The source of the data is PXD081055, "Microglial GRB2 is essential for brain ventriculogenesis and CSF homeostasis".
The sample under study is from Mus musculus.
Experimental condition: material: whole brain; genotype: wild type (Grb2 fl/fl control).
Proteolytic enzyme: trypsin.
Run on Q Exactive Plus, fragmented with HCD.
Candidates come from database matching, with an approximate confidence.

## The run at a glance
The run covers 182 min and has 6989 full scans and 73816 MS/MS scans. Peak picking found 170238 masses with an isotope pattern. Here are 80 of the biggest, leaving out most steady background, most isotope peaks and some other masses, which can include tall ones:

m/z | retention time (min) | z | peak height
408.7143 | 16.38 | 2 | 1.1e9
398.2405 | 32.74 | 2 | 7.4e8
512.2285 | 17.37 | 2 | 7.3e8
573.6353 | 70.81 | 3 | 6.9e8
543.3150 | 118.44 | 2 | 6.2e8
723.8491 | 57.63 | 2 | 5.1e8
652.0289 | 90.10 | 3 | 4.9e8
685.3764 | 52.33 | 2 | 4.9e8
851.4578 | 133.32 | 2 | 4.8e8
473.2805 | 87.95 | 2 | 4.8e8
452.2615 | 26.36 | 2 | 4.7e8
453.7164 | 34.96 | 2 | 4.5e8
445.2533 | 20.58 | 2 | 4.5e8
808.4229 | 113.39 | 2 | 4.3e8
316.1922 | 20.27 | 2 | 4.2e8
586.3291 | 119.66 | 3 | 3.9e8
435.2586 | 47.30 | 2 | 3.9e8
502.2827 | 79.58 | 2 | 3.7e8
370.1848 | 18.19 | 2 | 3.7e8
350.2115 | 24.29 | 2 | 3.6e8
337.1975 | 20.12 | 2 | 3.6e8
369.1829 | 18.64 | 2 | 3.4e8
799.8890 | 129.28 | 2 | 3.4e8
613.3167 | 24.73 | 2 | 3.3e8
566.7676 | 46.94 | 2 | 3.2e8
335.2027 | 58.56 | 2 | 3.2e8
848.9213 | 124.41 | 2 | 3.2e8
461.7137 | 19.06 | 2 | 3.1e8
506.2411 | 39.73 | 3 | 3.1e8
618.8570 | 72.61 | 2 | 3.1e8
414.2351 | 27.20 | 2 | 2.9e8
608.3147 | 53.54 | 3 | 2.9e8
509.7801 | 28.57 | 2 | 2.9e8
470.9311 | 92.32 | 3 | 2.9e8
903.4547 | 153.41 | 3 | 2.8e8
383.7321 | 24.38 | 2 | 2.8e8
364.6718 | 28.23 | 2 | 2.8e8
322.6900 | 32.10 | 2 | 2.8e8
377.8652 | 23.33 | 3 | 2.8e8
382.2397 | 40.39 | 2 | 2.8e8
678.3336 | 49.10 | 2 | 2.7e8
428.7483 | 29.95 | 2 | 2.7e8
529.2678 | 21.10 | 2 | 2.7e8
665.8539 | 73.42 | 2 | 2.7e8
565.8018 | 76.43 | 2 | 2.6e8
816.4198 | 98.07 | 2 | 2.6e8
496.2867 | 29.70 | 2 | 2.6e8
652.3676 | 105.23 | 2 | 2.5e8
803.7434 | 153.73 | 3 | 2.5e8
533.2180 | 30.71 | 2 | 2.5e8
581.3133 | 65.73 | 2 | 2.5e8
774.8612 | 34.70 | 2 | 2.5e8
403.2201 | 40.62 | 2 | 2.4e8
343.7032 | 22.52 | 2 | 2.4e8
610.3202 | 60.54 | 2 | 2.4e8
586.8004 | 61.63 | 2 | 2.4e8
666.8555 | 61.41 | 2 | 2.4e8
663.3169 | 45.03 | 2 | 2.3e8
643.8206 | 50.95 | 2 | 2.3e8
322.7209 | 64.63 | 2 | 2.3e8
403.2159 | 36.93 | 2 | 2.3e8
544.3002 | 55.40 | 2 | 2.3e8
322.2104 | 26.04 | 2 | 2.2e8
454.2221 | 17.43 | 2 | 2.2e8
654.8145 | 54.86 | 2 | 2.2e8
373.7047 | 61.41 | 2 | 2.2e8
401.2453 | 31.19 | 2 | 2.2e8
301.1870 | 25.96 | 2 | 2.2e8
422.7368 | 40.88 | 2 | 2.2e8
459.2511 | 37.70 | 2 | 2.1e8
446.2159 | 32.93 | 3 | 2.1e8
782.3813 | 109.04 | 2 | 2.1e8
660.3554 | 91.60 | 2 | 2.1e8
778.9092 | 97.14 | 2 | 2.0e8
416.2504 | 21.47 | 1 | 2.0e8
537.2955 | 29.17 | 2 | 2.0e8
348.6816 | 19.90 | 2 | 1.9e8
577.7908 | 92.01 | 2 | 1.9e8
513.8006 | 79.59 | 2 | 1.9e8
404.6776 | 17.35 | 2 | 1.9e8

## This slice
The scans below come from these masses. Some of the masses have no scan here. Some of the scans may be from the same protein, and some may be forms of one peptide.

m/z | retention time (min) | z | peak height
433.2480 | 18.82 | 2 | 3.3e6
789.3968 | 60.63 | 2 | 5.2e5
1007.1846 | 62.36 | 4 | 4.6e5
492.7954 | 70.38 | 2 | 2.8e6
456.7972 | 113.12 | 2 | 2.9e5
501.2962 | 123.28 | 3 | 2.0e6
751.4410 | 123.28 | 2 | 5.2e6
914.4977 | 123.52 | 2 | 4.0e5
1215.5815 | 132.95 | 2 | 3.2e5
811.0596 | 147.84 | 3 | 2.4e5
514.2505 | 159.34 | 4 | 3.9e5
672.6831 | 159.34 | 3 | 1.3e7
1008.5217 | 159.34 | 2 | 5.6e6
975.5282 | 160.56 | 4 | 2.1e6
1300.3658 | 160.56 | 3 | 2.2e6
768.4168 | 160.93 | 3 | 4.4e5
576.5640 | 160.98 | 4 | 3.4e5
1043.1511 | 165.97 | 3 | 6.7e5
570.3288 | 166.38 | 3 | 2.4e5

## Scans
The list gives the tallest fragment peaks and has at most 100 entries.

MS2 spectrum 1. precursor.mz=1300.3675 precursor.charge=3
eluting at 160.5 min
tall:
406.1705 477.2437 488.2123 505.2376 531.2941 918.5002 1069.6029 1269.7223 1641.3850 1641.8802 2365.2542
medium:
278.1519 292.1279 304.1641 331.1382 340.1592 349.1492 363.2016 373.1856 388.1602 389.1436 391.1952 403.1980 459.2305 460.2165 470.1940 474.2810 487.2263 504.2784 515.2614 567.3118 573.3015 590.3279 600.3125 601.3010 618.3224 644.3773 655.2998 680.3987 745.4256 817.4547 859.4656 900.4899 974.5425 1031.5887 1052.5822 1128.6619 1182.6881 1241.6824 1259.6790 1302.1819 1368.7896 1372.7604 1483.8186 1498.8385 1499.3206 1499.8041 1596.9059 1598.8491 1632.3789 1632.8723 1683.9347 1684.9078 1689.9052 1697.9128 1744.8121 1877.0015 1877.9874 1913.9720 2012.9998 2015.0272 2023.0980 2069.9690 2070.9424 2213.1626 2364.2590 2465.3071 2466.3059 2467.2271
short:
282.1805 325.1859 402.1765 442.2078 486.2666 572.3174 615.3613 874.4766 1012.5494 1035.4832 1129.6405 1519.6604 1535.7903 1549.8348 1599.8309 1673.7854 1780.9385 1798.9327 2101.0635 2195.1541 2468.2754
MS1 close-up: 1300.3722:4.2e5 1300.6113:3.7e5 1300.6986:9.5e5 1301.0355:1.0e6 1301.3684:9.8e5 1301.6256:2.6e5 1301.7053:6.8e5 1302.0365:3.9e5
Candidate peptides:
* NSFGVIPSTPLAIHTPLMPNQSIDVSLPLNTLGPVMK, 0.99
Source protein: AP-2 complex subunit beta (Ap2b1, Q9DBG3)
Peak identities: [(278.15, "y2+"), (282.18, "int PLA"), (292.13, "int SFG"), (304.16, "int FGV"), (325.19, "int PLN"), (331.14, "b3-H2O+"), (340.16, "int PNQ"), (349.15, "b3+"), (388.16, "b4-H2O+"), (389.14, "b4-NH3+"), (391.20, "int SFGV"), (406.17, "b4+"), (477.24, "a5+"), (487.23, "b5-H2O+"), (488.21, "b5-NH3+"), (505.24, "b5+"), (531.29, "y5+"), (567.31, "int PSTPLA"), (590.33, "a6+"), (600.31, "b6-H2O+"), (601.30, "b6-NH3+"), (618.32, "b6+"), (644.38, "y6+"), (655.30, "int PNQSID"), (745.43, "y7+"), (859.47, "y8+"), (1052.58, "y10-NH3+"), (1069.60, "y10+"), (1182.69, "y11+"), (1269.72, "y12+"), (1368.79, "y13+"), (1483.82, "y14+"), (1596.91, "y15+"), (1632.38, "y31-H2O++"), (1632.87, "b16+"), (1641.39, "y31++"), (1641.88, "y31++ iso1"), (1683.93, "y16+"), (1684.91, "b32++"), (1697.91, "y32++"), (1877.00, "b18+"), (2023.10, "y19+"), (2364.26, "y22+"), (2365.25, "y22+ iso1"), (2465.31, "y23+"), (2466.31, "y23+ iso1")]

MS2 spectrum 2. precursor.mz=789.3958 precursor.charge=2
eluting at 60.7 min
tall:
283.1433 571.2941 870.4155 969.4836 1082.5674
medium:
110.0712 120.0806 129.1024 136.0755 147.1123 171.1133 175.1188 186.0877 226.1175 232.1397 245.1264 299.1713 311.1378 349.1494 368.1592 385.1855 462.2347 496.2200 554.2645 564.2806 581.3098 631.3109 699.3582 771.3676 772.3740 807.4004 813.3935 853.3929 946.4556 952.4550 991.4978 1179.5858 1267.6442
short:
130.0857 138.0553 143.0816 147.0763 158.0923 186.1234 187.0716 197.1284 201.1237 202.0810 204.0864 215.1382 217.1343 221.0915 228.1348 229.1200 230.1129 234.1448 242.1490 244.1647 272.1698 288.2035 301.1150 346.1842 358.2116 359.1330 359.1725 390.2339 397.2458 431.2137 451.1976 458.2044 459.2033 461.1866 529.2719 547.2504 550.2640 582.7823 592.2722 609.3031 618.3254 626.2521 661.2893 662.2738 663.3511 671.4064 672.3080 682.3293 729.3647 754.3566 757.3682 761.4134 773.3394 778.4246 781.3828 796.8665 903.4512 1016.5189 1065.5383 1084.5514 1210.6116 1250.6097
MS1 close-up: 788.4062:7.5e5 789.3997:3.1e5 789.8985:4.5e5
Candidate peptides:
* FYGQLVGNQPQNGR, 0.99
Source protein: Probable E3 ubiquitin-protein ligase DTX3 (Dtx3, Q80V91)
Peak identities: [(120.08, "imm F"), (136.08, "imm Y"), (158.09, "y1-NH3+"), (175.12, "y1+"), (186.09, "int GQ"), (221.09, "int YG"), (226.12, "int QP"), (232.14, "y2+"), (242.15, "int QL"), (283.14, "a2+"), (299.17, "int GQL"), (311.14, "b2+"), (346.18, "y3+"), (349.15, "int YGQ"), (368.16, "b3+"), (462.23, "int YGQL"), (496.22, "b4+"), (554.26, "y5-NH3+"), (571.29, "y5+"), (581.31, "a5+"), (592.27, "b5-NH3+"), (609.30, "b5+"), (682.33, "y6-NH3+"), (699.36, "y6+"), (813.39, "y7+"), (853.39, "y8-NH3+"), (870.42, "y8+"), (952.46, "y9-NH3+"), (969.48, "y9+"), (1065.54, "y10-NH3+"), (1082.57, "y10+"), (1250.61, "y12-NH3+"), (1267.64, "y12+")]

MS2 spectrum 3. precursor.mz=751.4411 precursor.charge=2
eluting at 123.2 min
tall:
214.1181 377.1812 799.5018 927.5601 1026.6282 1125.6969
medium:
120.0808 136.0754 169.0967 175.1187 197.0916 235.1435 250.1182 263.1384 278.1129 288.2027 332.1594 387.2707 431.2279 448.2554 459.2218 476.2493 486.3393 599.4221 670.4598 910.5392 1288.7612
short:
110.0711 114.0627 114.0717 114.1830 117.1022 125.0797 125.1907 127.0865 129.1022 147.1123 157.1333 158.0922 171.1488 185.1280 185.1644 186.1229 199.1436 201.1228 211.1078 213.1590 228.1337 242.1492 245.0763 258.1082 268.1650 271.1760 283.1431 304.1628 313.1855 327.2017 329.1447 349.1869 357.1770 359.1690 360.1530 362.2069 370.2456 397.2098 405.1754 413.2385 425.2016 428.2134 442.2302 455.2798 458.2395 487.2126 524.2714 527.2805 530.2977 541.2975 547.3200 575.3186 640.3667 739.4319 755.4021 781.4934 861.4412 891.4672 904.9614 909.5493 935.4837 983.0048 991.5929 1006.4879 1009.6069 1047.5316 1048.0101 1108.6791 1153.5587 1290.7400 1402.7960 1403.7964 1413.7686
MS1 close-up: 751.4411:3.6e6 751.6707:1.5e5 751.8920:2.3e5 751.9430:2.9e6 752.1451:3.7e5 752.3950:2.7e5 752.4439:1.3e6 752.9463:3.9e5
Candidate peptides:
* VNYVVQEAIVVIR, 0.99
Source protein: AP-2 complex subunit beta (Ap2b1, Q9DBG3)
Peak identities: [(136.08, "imm Y"), (157.13, "int AI-CO"), (158.09, "y1-NH3+"), (171.15, "int VV-CO"), (175.12, "y1+"), (185.13, "int AI"), (185.16, "int IV-CO"), (186.12, "a2+"), (197.09, "b2-NH3+"), (199.14, "int VV"), (213.16, "int IV"), (214.12, "b2+"), (228.13, "int VQ"), (235.14, "int YV-CO"), (250.12, "int NY-CO"), (258.11, "int QE"), (263.14, "int YV"), (271.18, "y2-NH3+"), (278.11, "int NY"), (288.20, "y2+"), (327.20, "int VVQ"), (329.14, "int QEA"), (349.19, "a3+"), (357.18, "int VQE"), (359.17, "b3-H2O+"), (360.15, "b3-NH3+"), (362.21, "int YVV"), (370.25, "y3-NH3+"), (377.18, "b3+"), (387.27, "y3+"), (413.24, "int EAIV"), (428.21, "int VQEA"), (442.23, "int QEAI"), (448.26, "a4+"), (455.28, "y8-H2O++"), (458.24, "b4-H2O+"), (459.22, "b4-NH3+"), (476.25, "b4+"), (486.34, "y4+"), (547.32, "a5+"), (575.32, "b5+"), (599.42, "y5+"), (670.46, "y6+"), (781.49, "y7-H2O+"), (799.50, "y7+"), (909.55, "y8-H2O+"), (910.54, "y8-NH3+"), (927.56, "y8+"), (1009.61, "y9-NH3+"), (1026.63, "y9+"), (1108.68, "y10-NH3+"), (1125.70, "y10+"), (1288.76, "y11+"), (1402.80, "y12+"), (1403.80, "y12+ iso1")]

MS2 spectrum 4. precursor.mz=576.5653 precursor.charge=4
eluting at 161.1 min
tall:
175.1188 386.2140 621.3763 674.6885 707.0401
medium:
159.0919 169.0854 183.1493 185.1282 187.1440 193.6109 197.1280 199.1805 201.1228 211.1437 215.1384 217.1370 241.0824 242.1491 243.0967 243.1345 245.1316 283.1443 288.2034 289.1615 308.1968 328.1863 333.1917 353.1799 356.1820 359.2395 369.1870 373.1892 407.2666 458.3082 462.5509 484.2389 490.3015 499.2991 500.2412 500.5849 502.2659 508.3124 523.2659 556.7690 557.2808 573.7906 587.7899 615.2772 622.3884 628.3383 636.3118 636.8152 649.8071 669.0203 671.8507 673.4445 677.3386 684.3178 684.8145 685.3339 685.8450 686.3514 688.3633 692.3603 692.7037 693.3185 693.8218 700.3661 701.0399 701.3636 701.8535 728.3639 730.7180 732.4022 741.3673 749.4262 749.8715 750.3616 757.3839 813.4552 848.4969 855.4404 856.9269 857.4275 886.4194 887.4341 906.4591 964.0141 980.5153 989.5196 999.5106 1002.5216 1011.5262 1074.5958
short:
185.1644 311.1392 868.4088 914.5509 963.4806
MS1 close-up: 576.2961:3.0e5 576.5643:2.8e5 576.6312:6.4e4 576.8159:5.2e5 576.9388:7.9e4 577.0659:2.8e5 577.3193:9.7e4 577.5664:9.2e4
Candidate peptides:
* LAPPLVTLLSGEPEVQYVALR plus a potassium ion in place of a proton (+37.956 Da), site not determined, 0.90
Source protein: AP-2 complex subunit beta (Ap2b1, Q9DBG3)
Peak identities: [(175.12, "y1+"), (185.13, "b2+"), (288.20, "y2+"), (308.20, "int PPL"), (359.24, "y3+"), (407.27, "int PPLV"), (458.31, "y4+"), (508.31, "int PPLVT"), (556.77, "y9++"), (621.38, "y5+"), (649.81, "y11++"), (684.32, "y12-H2O++"), (684.81, "y12-NH3++"), (693.32, "y12++"), (693.82, "y12++ iso1"), (732.40, "y6-NH3+"), (741.37, "y13-NH3++"), (749.43, "y6+"), (749.87, "y13++"), (848.50, "y7+"), (856.93, "y15++"), (857.43, "y15++ iso1"), (906.46, "y16++"), (1002.52, "y18-H2O++"), (1011.53, "y18++")]

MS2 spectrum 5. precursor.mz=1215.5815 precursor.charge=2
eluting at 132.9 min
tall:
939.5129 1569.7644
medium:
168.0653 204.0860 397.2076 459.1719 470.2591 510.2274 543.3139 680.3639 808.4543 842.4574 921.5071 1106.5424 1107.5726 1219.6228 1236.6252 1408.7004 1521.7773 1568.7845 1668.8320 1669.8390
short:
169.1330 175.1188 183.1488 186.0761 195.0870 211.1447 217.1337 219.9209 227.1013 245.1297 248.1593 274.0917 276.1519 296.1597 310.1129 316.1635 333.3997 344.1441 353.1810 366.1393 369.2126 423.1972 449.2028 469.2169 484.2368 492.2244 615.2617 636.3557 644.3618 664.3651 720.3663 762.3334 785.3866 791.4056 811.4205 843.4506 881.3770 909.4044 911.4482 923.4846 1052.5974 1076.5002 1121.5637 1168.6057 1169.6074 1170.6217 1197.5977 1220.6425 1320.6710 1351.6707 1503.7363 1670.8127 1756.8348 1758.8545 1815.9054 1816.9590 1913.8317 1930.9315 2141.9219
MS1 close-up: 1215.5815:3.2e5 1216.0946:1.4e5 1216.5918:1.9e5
Candidate peptides:
* GVDDLDFFIGDEAIDKPTYATK, 0.90
Source protein: Actin-related protein 3B (Actr3b, Q641P0)
Peak identities: [(248.16, "y2+"), (344.14, "int DDL"), (459.17, "int DDLD"), (615.26, "b6+"), (680.36, "y6+"), (762.33, "b7+"), (808.45, "y7+"), (909.40, "b8+"), (923.48, "y8+"), (1219.62, "y11-NH3+"), (1236.63, "y11+"), (1351.67, "y12+"), (1408.70, "y13+"), (1521.78, "y14+"), (1668.83, "y15+"), (1669.84, "y15+ iso1"), (1815.91, "y16+"), (1930.93, "y17+")]

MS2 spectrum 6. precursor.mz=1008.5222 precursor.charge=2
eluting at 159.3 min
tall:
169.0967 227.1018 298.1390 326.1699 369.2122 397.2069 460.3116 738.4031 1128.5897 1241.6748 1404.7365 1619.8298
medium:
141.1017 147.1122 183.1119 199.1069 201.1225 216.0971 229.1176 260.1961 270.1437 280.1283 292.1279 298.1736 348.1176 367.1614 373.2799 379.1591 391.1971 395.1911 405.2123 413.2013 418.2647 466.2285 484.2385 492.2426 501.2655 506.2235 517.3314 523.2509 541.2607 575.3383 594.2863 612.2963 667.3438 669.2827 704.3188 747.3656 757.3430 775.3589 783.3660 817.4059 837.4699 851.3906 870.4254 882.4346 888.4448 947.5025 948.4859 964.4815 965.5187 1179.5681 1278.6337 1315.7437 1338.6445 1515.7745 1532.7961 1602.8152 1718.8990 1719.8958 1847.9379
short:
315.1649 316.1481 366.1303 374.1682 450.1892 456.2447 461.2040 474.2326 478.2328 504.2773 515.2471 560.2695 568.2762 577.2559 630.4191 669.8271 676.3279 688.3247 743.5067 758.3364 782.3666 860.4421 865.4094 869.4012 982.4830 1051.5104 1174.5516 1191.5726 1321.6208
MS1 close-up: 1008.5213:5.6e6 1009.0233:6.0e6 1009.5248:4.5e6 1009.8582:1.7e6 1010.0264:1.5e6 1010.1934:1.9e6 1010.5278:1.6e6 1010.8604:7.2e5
Candidate peptides:
* APEVSQYIYQVYDSILK, 0.99
Source protein: AP-2 complex subunit beta (Ap2b1, Q9DBG3)
Peak identities: [(141.10, "a2+"), (147.11, "y1+"), (169.10, "b2+"), (183.11, "int SI-H2O"), (199.11, "int PE-CO"), (201.12, "int SI"), (216.10, "int SQ"), (227.10, "int PE"), (229.12, "int EV"), (260.20, "y2+"), (270.14, "a3+"), (280.13, "b3-H2O+"), (292.13, "int QY"), (298.14, "b3+"), (315.16, "int VSQ"), (316.15, "int EVS"), (326.17, "int PEV"), (348.12, "int YDS-H2O"), (366.13, "int YDS"), (369.21, "a4+"), (373.28, "y3+"), (379.16, "int SQY"), (391.20, "int YQV"), (397.21, "b4+"), (405.21, "int QYI"), (413.20, "int PEVS"), (456.24, "a5+"), (460.31, "y4+"), (466.23, "b5-H2O+"), (484.24, "b5+"), (492.24, "int SQYI"), (504.28, "int IYQV"), (506.22, "int QVYD"), (541.26, "int PEVSQ"), (568.28, "int QYIY"), (575.34, "y5+"), (594.29, "b6-H2O+"), (612.30, "b6+"), (704.32, "int PEVSQY"), (738.40, "y6+"), (747.37, "a7+"), (757.34, "b7-H2O+"), (758.34, "b7-NH3+"), (775.36, "b7+"), (837.47, "y7+"), (870.43, "b8-H2O+"), (888.44, "b8+"), (964.48, "y16-NH3++"), (965.52, "y8+"), (1051.51, "b9+"), (1128.59, "y9+"), (1179.57, "b10+"), (1241.67, "y10+"), (1278.63, "b11+"), (1404.74, "y11+"), (1515.77, "y12-NH3+"), (1532.80, "y12+"), (1619.83, "y13+"), (1718.90, "y14+"), (1719.90, "y14+ iso1"), (1847.94, "y15+")]

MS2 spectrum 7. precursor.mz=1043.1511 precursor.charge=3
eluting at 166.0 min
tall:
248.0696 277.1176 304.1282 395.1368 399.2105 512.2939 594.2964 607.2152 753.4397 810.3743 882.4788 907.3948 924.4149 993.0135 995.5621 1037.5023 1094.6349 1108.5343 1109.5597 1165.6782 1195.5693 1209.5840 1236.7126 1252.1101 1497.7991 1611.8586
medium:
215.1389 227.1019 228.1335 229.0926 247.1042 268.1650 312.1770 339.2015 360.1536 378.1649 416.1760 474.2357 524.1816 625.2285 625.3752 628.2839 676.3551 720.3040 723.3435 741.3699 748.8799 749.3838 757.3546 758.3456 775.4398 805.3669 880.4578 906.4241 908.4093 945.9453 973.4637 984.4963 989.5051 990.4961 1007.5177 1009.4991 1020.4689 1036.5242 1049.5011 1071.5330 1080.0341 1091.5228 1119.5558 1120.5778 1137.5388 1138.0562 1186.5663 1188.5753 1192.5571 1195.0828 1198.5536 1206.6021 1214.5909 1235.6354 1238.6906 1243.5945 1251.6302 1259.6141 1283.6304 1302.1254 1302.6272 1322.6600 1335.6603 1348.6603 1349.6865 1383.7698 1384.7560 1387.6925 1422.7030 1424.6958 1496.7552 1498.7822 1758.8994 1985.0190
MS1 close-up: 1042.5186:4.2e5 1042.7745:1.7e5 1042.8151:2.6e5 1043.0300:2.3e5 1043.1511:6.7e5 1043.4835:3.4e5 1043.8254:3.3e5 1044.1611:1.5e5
Candidate peptides:
* SC[Carbamidomethyl]FETIDDSSPEFNNFAAVLEQILSHR with an M+1 precursor, 0.95
Source protein: RUN domain-containing protein 3B (Rundc3b, Q6PDC0)
Peak identities: [(215.14, "int TI"), (227.10, "int PE"), (229.09, "int NN"), (248.07, "b2+"), (277.12, "int FE"), (312.18, "y2+"), (360.15, "int FET-H2O"), (378.16, "int FET"), (395.14, "b3+"), (399.21, "y3+"), (512.29, "y4+"), (524.18, "b4+"), (607.22, "b5-H2O+"), (625.23, "b5+"), (625.38, "y5+"), (720.30, "b6-H2O+"), (753.44, "y6+"), (882.48, "y7+"), (984.50, "y17-NH3++"), (993.01, "y17++"), (995.56, "y8+"), (1036.52, "y18++"), (1071.53, "y19-NH3++"), (1080.03, "y19++"), (1094.63, "y9+"), (1137.54, "y20++"), (1165.68, "y10+"), (1186.57, "y21-NH3++"), (1195.08, "y21++"), (1236.71, "y11+"), (1251.63, "y22++"), (1302.13, "y23++"), (1302.63, "y23++ iso1"), (1383.77, "y12+"), (1497.80, "y13+"), (1611.86, "y14+"), (1758.90, "y15+"), (1985.02, "y17+")]

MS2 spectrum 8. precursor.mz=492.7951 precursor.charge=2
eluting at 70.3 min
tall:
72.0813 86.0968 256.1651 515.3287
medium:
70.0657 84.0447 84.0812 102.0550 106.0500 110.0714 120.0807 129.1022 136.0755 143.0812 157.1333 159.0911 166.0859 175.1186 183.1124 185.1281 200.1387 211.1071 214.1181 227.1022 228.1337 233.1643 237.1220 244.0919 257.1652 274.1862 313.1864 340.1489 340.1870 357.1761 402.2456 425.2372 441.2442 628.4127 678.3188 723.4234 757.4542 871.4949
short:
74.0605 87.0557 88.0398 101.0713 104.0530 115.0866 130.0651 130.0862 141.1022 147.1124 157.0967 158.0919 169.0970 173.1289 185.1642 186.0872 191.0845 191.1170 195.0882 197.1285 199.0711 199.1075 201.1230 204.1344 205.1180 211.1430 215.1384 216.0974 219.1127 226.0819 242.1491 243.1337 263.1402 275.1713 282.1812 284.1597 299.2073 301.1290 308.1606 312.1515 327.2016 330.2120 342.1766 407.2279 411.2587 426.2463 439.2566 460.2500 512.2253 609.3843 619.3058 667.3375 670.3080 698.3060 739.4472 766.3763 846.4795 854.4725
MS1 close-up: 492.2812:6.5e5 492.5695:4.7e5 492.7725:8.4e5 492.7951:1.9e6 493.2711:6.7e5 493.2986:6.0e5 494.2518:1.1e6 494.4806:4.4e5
Candidate peptides:
* LNEILQVR, 0.99
Source protein: Eukaryotic translation initiation factor 3 subunit C (Eif3c, Q8R1B4)
Peak identities: [(72.08, "imm V"), (84.04, "imm E-H2O"), (86.10, "imm L/I"), (87.06, "imm N"), (101.07, "imm Q"), (102.06, "imm E"), (158.09, "y1-NH3+"), (175.12, "y1+"), (200.14, "a2+"), (211.11, "b2-NH3+"), (215.14, "int EI-CO"), (216.10, "int NE-CO"), (226.08, "int NE-H2O"), (228.13, "b2+"), (242.15, "int LQ"), (243.13, "int EI"), (244.09, "int NE"), (274.19, "y2+"), (340.15, "b3-NH3+"), (357.18, "b3+"), (402.25, "y3+"), (515.33, "y4+"), (628.41, "y5+"), (739.45, "y6-H2O+"), (757.45, "y6+"), (854.47, "y7-NH3+"), (871.49, "y7+")]

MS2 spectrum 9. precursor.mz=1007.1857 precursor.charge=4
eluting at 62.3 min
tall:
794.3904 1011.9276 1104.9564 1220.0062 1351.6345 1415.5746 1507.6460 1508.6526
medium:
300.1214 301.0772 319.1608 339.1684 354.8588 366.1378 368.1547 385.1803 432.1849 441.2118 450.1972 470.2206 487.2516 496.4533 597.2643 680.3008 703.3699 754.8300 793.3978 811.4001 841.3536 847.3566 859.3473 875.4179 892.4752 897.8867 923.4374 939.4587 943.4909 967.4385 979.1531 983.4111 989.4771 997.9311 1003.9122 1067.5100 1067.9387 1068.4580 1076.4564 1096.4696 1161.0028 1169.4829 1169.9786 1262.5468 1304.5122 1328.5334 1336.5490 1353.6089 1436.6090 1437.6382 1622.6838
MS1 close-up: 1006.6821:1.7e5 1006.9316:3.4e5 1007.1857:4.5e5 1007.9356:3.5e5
Candidate peptides:
* FTGYQTIQQQSSSETEGEGGNTADASSEEEGDRVEDGK with an M+2 precursor, 0.98
Source protein: Hepatoma-derived growth factor-related protein 3 (Hdgfl3, Q9JMG7)
Peak identities: [(319.16, "y3+"), (385.18, "int QQQ"), (450.20, "int TGYQ"), (597.26, "b5+"), (680.30, "b6-H2O+"), (703.37, "y6+"), (793.40, "b7-H2O+"), (811.40, "b7+"), (847.36, "y16++"), (875.42, "y8+"), (897.89, "y17++"), (939.46, "b8+"), (983.41, "y19++"), (1011.93, "y20++"), (1067.51, "b9+"), (1067.94, "y21-NH3++"), (1076.46, "y21++"), (1104.96, "y22++"), (1169.48, "y23++"), (1169.98, "y23++ iso1"), (1220.01, "y24++"), (1262.55, "y11+"), (1351.63, "b12-H2O+"), (1436.61, "y13+"), (1507.65, "y14+"), (1508.65, "y14+ iso1"), (1622.68, "y15+")]

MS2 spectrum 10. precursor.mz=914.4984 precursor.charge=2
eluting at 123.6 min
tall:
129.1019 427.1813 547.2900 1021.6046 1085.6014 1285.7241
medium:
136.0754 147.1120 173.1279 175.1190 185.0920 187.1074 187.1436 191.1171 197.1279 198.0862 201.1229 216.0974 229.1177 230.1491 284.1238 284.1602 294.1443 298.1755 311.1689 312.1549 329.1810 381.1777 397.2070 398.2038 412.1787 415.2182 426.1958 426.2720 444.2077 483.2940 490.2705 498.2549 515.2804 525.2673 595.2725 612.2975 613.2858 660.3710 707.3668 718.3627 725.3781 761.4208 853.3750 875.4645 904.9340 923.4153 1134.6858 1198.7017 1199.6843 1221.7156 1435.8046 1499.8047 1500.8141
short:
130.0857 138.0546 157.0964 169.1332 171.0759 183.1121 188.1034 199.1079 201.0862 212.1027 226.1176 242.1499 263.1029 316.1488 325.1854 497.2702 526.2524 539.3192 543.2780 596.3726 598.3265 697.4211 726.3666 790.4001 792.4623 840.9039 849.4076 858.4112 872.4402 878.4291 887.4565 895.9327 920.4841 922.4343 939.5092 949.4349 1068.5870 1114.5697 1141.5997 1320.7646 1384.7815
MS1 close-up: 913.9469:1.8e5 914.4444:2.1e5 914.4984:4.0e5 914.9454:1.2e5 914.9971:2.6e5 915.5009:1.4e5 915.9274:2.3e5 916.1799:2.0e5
Candidate peptides:
* QSIDVSLPLNTLGPVM[Oxidation]K, 0.99
Source protein: AP-2 complex subunit beta (Ap2b1, Q9DBG3)
Peak identities: [(129.10, "y1-H2O+"), (130.09, "y1-NH3+"), (147.11, "y1+"), (169.13, "int PV-CO"), (173.13, "int SI-CO"), (183.11, "int SI-H2O"), (187.11, "int VS"), (188.10, "a2+"), (197.13, "int PV"), (198.09, "b2-H2O+"), (201.12, "int SI"), (216.10, "b2+"), (229.12, "int ID"), (230.15, "y2-CH4SO+"), (294.14, "y2+"), (298.18, "int SLP"), (311.17, "b3-H2O+"), (312.15, "b3-NH3+"), (316.15, "int SID"), (325.19, "int PLN"), (329.18, "b3+"), (415.22, "int SIDV"), (426.20, "b4-H2O+"), (426.27, "y4-CH4SO+"), (427.18, "b4-NH3+"), (444.21, "b4+"), (483.29, "y5-CH4SO+"), (490.27, "y4+"), (515.28, "a5+"), (525.27, "b5-H2O+"), (526.25, "b5-NH3+"), (539.32, "int PLNTL"), (543.28, "b5+"), (547.29, "y5+"), (596.37, "y6-CH4SO+"), (612.30, "b6-H2O+"), (613.29, "b6-NH3+"), (660.37, "y6+"), (697.42, "y7-CH4SO+"), (725.38, "b7-H2O+"), (726.37, "b7-NH3+"), (761.42, "y7+"), (875.46, "y8+"), (1021.60, "y10-CH4SO+"), (1068.59, "y10-NH3+"), (1085.60, "y10+"), (1134.69, "y11-CH4SO+"), (1198.70, "y11+"), (1221.72, "y12-CH4SO+"), (1285.72, "y12+"), (1384.78, "y13+"), (1435.80, "b14+"), (1499.80, "y14+"), (1500.81, "y14+ iso1")]

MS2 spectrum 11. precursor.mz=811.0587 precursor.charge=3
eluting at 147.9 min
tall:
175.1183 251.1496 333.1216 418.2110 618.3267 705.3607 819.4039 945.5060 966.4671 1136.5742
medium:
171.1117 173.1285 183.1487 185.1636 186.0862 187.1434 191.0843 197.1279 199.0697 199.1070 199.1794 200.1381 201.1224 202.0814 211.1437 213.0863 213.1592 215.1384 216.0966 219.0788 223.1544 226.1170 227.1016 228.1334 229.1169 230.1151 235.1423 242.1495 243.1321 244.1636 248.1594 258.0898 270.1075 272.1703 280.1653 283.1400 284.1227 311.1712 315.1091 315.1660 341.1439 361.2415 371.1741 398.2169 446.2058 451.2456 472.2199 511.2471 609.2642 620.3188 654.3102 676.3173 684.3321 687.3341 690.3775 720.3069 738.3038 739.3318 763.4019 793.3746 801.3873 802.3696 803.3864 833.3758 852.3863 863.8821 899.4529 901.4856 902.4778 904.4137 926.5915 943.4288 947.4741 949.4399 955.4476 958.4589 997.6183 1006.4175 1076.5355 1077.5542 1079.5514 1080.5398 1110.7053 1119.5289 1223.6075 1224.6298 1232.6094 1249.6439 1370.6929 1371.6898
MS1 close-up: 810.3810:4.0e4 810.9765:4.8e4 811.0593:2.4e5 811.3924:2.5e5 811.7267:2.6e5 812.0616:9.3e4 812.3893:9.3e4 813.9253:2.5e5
Candidate peptides:
* MSNIYESAANTLGIFNSPC[Carbamidomethyl]LTK, 0.99
Source protein: Copine-4 (Cpne4, Q8BLR2)
Peak identities: [(191.08, "a2+"), (219.08, "b2+"), (248.16, "y2+"), (315.11, "b3-H2O+"), (315.17, "int SNI"), (333.12, "b3+"), (361.24, "y3+"), (371.17, "int PC[Carbamidomethyl]L"), (418.21, "a4+"), (446.21, "b4+"), (472.22, "int PC[Carbamidomethyl]LT"), (609.26, "b5+"), (618.33, "y5+"), (705.36, "y6+"), (720.31, "b6-H2O+"), (738.30, "b6+"), (801.39, "y7-H2O+"), (802.37, "y7-NH3+"), (819.40, "y7+"), (949.44, "y8-NH3+"), (966.47, "y8+"), (1079.55, "y9+"), (1136.57, "y10+"), (1249.64, "y11+")]

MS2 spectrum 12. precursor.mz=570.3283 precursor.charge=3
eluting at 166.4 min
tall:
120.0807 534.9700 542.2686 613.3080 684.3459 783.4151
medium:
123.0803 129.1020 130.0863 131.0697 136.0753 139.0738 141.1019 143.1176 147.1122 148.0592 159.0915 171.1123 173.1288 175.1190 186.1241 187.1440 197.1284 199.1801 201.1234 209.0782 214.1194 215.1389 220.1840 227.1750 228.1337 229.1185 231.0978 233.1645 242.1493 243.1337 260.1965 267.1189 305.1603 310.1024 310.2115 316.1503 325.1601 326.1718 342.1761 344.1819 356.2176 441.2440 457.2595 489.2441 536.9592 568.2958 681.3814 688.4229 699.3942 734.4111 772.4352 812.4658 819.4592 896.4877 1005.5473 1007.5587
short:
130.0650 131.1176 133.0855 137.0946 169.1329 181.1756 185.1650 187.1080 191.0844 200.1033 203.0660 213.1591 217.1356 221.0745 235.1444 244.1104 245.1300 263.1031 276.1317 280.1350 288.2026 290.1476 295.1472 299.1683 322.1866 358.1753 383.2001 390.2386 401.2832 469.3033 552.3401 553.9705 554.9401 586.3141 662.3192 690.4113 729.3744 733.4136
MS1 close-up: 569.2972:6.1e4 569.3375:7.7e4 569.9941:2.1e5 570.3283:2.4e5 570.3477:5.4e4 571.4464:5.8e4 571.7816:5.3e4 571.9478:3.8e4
Candidate peptides:
* LTEILELLVAAGYFR with an M+1 precursor, 0.99
Source protein: Coiled-coil domain-containing protein 93 (Ccdc93, Q7TQK5)
Peak identities: [(120.08, "imm F"), (136.08, "imm Y"), (143.12, "int VA-CO"), (171.11, "int VA"), (175.12, "y1+"), (185.17, "int LV-CO"), (187.14, "a2+"), (197.13, "b2-H2O+"), (199.18, "int IL-CO"), (200.10, "int AAG"), (213.16, "int LV"), (215.14, "b2+"), (227.18, "int IL"), (231.10, "int TE"), (242.15, "int VAA"), (243.13, "int EI"), (305.16, "y2-NH3+"), (322.19, "y2+"), (326.17, "b3-H2O+"), (344.18, "b3+"), (356.22, "int EIL"), (469.30, "int ILEL"), (542.27, "y4+"), (552.34, "b5-H2O+"), (613.31, "y5+"), (681.38, "b6-H2O+"), (684.35, "y6+"), (699.39, "b6+"), (783.42, "y7+")]

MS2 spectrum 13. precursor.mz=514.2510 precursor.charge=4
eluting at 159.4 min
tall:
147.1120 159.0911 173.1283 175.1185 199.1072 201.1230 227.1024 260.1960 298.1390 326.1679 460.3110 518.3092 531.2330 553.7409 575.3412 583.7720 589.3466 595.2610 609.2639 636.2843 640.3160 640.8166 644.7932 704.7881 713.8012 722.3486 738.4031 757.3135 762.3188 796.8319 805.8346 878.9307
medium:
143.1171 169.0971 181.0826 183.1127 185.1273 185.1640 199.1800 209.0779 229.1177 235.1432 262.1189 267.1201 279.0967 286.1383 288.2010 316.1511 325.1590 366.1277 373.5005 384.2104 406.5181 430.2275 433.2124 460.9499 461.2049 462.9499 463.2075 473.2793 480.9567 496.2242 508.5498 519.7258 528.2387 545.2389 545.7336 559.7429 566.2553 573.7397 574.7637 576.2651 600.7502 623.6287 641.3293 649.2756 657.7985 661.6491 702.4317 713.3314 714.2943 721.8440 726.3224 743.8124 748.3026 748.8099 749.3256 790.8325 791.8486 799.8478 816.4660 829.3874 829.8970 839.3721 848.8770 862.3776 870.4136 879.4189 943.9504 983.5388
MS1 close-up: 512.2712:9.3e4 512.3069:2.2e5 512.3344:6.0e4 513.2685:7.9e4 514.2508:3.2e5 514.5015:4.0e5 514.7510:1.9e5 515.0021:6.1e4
Candidate peptides: unidentified

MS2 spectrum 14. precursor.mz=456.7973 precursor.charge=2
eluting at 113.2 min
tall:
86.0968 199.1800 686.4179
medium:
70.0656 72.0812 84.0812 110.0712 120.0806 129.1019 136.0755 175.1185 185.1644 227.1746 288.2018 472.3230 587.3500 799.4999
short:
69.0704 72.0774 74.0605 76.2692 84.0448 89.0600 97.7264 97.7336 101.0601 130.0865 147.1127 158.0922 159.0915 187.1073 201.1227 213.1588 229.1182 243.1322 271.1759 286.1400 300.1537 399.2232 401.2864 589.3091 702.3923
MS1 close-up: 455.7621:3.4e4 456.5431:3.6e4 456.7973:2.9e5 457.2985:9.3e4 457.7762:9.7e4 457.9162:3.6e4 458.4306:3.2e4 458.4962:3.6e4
Candidate peptides:
* LLVDAILR, 0.99
Source protein: Ufm1-specific protease 2 (Ufsp2, Q99K23)
Peak identities: [(72.08, "imm V"), (86.10, "imm L/I"), (158.09, "y1-NH3+"), (175.12, "y1+"), (185.16, "int LV-CO"), (199.18, "a2+"), (213.16, "int LV"), (227.17, "b2+"), (271.18, "y2-NH3+"), (286.14, "int VDA"), (288.20, "y2+"), (300.15, "int DAI"), (399.22, "int LVDA"), (401.29, "y3+"), (472.32, "y4+"), (587.35, "y5+"), (686.42, "y6+"), (799.50, "y7+")]

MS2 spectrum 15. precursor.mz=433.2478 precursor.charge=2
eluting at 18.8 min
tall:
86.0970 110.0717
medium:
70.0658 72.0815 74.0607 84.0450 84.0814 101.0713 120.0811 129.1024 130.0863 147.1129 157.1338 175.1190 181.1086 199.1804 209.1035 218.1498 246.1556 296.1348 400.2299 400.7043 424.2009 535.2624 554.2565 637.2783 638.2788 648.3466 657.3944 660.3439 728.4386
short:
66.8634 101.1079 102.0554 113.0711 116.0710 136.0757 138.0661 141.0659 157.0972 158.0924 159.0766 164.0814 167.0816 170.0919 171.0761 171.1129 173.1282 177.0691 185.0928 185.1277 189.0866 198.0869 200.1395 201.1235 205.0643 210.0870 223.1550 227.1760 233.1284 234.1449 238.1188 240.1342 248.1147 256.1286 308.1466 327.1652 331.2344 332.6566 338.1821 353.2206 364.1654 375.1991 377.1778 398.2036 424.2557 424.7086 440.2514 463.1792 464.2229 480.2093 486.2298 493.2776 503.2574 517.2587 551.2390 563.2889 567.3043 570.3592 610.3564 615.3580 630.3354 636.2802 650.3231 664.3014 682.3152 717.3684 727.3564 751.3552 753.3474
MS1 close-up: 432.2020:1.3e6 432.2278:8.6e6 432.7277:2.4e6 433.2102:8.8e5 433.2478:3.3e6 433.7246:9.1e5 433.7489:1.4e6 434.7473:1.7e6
Candidate peptides:
* HASPAALAK, 0.99
Source protein: Copine-4 (Cpne4, Q8BLR2)
Peak identities: [(70.07, "imm P"), (84.08, "imm K-NH3"), (86.10, "imm L/I"), (101.11, "imm K"), (110.07, "imm H"), (129.10, "y1-H2O+"), (130.09, "y1-NH3+"), (141.07, "int AS-H2O"), (147.11, "y1+"), (157.10, "int SP-CO"), (157.13, "int AL-CO"), (159.08, "int AS"), (167.08, "int SP-H2O"), (181.11, "a2+"), (185.09, "int SP"), (185.13, "int AL"), (200.14, "y2-H2O+"), (201.12, "y2-NH3+"), (209.10, "b2+"), (218.15, "y2+"), (238.12, "int ASP-H2O"), (240.13, "int PAA"), (256.13, "int ASP"), (296.13, "b3+"), (327.17, "int ASPA"), (331.23, "y3+"), (353.22, "int PAAL"), (424.26, "int PAALA"), (464.22, "b5+"), (535.26, "b6+"), (570.36, "y6+"), (630.34, "b7-H2O+"), (648.35, "b7+"), (657.39, "y7+")]

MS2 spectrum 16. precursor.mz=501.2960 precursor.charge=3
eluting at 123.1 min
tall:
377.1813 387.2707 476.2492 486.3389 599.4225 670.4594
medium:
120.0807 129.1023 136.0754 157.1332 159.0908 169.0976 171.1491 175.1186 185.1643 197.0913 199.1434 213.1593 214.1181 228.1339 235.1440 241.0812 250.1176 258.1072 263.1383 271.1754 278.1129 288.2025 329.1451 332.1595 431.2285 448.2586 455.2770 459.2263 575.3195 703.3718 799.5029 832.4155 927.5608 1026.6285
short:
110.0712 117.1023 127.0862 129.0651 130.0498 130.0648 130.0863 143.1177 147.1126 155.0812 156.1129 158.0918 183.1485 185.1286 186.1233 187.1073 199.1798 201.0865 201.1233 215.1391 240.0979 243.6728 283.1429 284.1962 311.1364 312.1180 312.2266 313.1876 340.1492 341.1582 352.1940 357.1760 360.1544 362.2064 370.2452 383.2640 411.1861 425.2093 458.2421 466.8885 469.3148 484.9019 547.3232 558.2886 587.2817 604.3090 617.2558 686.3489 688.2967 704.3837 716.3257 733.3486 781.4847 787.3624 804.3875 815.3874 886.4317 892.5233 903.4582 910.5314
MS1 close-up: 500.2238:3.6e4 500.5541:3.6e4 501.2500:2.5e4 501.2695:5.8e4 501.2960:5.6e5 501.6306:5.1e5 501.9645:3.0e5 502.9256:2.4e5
The same neutral mass as scan 3, at another charge and at about the same time. Shared peaks include scan 3's y2+, y3+, y4+, y5+, y6+, y7+, y8+ and y9+.
Candidate peptides:
* VNYVVQEAIVVIR, 0.99
Source protein: AP-2 complex subunit beta (Ap2b1, Q9DBG3)
Peak identities: [(136.08, "imm Y"), (157.13, "int AI-CO"), (158.09, "y1-NH3+"), (171.15, "int VV-CO"), (175.12, "y1+"), (185.13, "int AI"), (185.16, "int IV-CO"), (186.12, "a2+"), (197.09, "b2-NH3+"), (199.14, "int VV"), (201.09, "int EA"), (213.16, "int IV"), (214.12, "b2+"), (228.13, "int VQ"), (235.14, "int YV-CO"), (240.10, "int QE-H2O"), (243.67, "y4++"), (250.12, "int NY-CO"), (258.11, "int QE"), (263.14, "int YV"), (271.18, "y2-NH3+"), (278.11, "int NY"), (284.20, "int AIV"), (288.20, "y2+"), (311.14, "int QEA-H2O"), (312.23, "int IVV"), (329.15, "int QEA"), (357.18, "int VQE"), (360.15, "b3-NH3+"), (362.21, "int YVV"), (370.25, "y3-NH3+"), (377.18, "b3+"), (383.26, "int AIVV"), (387.27, "y3+"), (455.28, "y8-H2O++"), (458.24, "b4-H2O+"), (459.23, "b4-NH3+"), (469.31, "y4-NH3+"), (476.25, "b4+"), (486.34, "y4+"), (547.32, "a5+"), (558.29, "b5-NH3+"), (575.32, "b5+"), (599.42, "y5+"), (670.46, "y6+"), (686.35, "b6-NH3+"), (703.37, "b6+"), (781.48, "y7-H2O+"), (799.50, "y7+"), (815.39, "b7-NH3+"), (832.42, "b7+"), (886.43, "b8-NH3+"), (903.46, "b8+"), (910.53, "y8-NH3+"), (927.56, "y8+"), (1026.63, "y9+")]

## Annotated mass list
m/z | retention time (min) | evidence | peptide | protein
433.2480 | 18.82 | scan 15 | HASPAALAK | Cpne4
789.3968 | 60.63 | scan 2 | FYGQLVGNQPQNGR | Dtx3
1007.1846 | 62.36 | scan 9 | FTGYQTIQQQSSSETEGEGGNTADASSEEEGDRVEDGK with an M+2 precursor | Hdgfl3
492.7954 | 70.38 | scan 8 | LNEILQVR | Eif3c
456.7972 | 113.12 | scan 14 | LLVDAILR | Ufsp2
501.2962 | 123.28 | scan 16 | VNYVVQEAIVVIR | Ap2b1
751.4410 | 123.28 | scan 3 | VNYVVQEAIVVIR | Ap2b1
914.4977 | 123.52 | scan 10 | QSIDVSLPLNTLGPVM[Oxidation]K | Ap2b1
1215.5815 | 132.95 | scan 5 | GVDDLDFFIGDEAIDKPTYATK | Actr3b
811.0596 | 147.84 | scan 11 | MSNIYESAANTLGIFNSPC[Carbamidomethyl]LTK | Cpne4
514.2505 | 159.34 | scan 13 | unassigned | -
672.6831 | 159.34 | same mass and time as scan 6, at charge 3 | APEVSQYIYQVYDSILK | Ap2b1
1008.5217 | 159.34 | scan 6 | APEVSQYIYQVYDSILK | Ap2b1
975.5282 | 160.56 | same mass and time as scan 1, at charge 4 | NSFGVIPSTPLAIHTPLMPNQSIDVSLPLNTLGPVMK | Ap2b1
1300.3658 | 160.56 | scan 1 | NSFGVIPSTPLAIHTPLMPNQSIDVSLPLNTLGPVMK | Ap2b1
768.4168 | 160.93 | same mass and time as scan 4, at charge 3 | LAPPLVTLLSGEPEVQYVALR with a potassium ion in place of a proton (+37.956 Da); the site is not settled | Ap2b1
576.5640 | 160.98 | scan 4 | LAPPLVTLLSGEPEVQYVALR plus a potassium ion in place of a proton (+37.956 Da), site not determined | Ap2b1
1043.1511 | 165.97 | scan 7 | SC[Carbamidomethyl]FETIDDSSPEFNNFAAVLEQILSHR with an M+1 precursor | Rundc3b
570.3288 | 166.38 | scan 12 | LTEILELLVAAGYFR with an M+1 precursor | Ccdc93

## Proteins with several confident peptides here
- Scans 1, 3, 4, 6, 10 and 16: 5 peptides of AP-2 complex subunit beta (Ap2b1, Q9DBG3). These scans cover residues 284-304, 403-415, 760-796 and 920-936 of its 937 residues.
- Scans 11 and 15: 2 peptides of Copine-4 (Cpne4, Q8BLR2). These scans cover residues 4-25 and 513-521 of its 557 residues.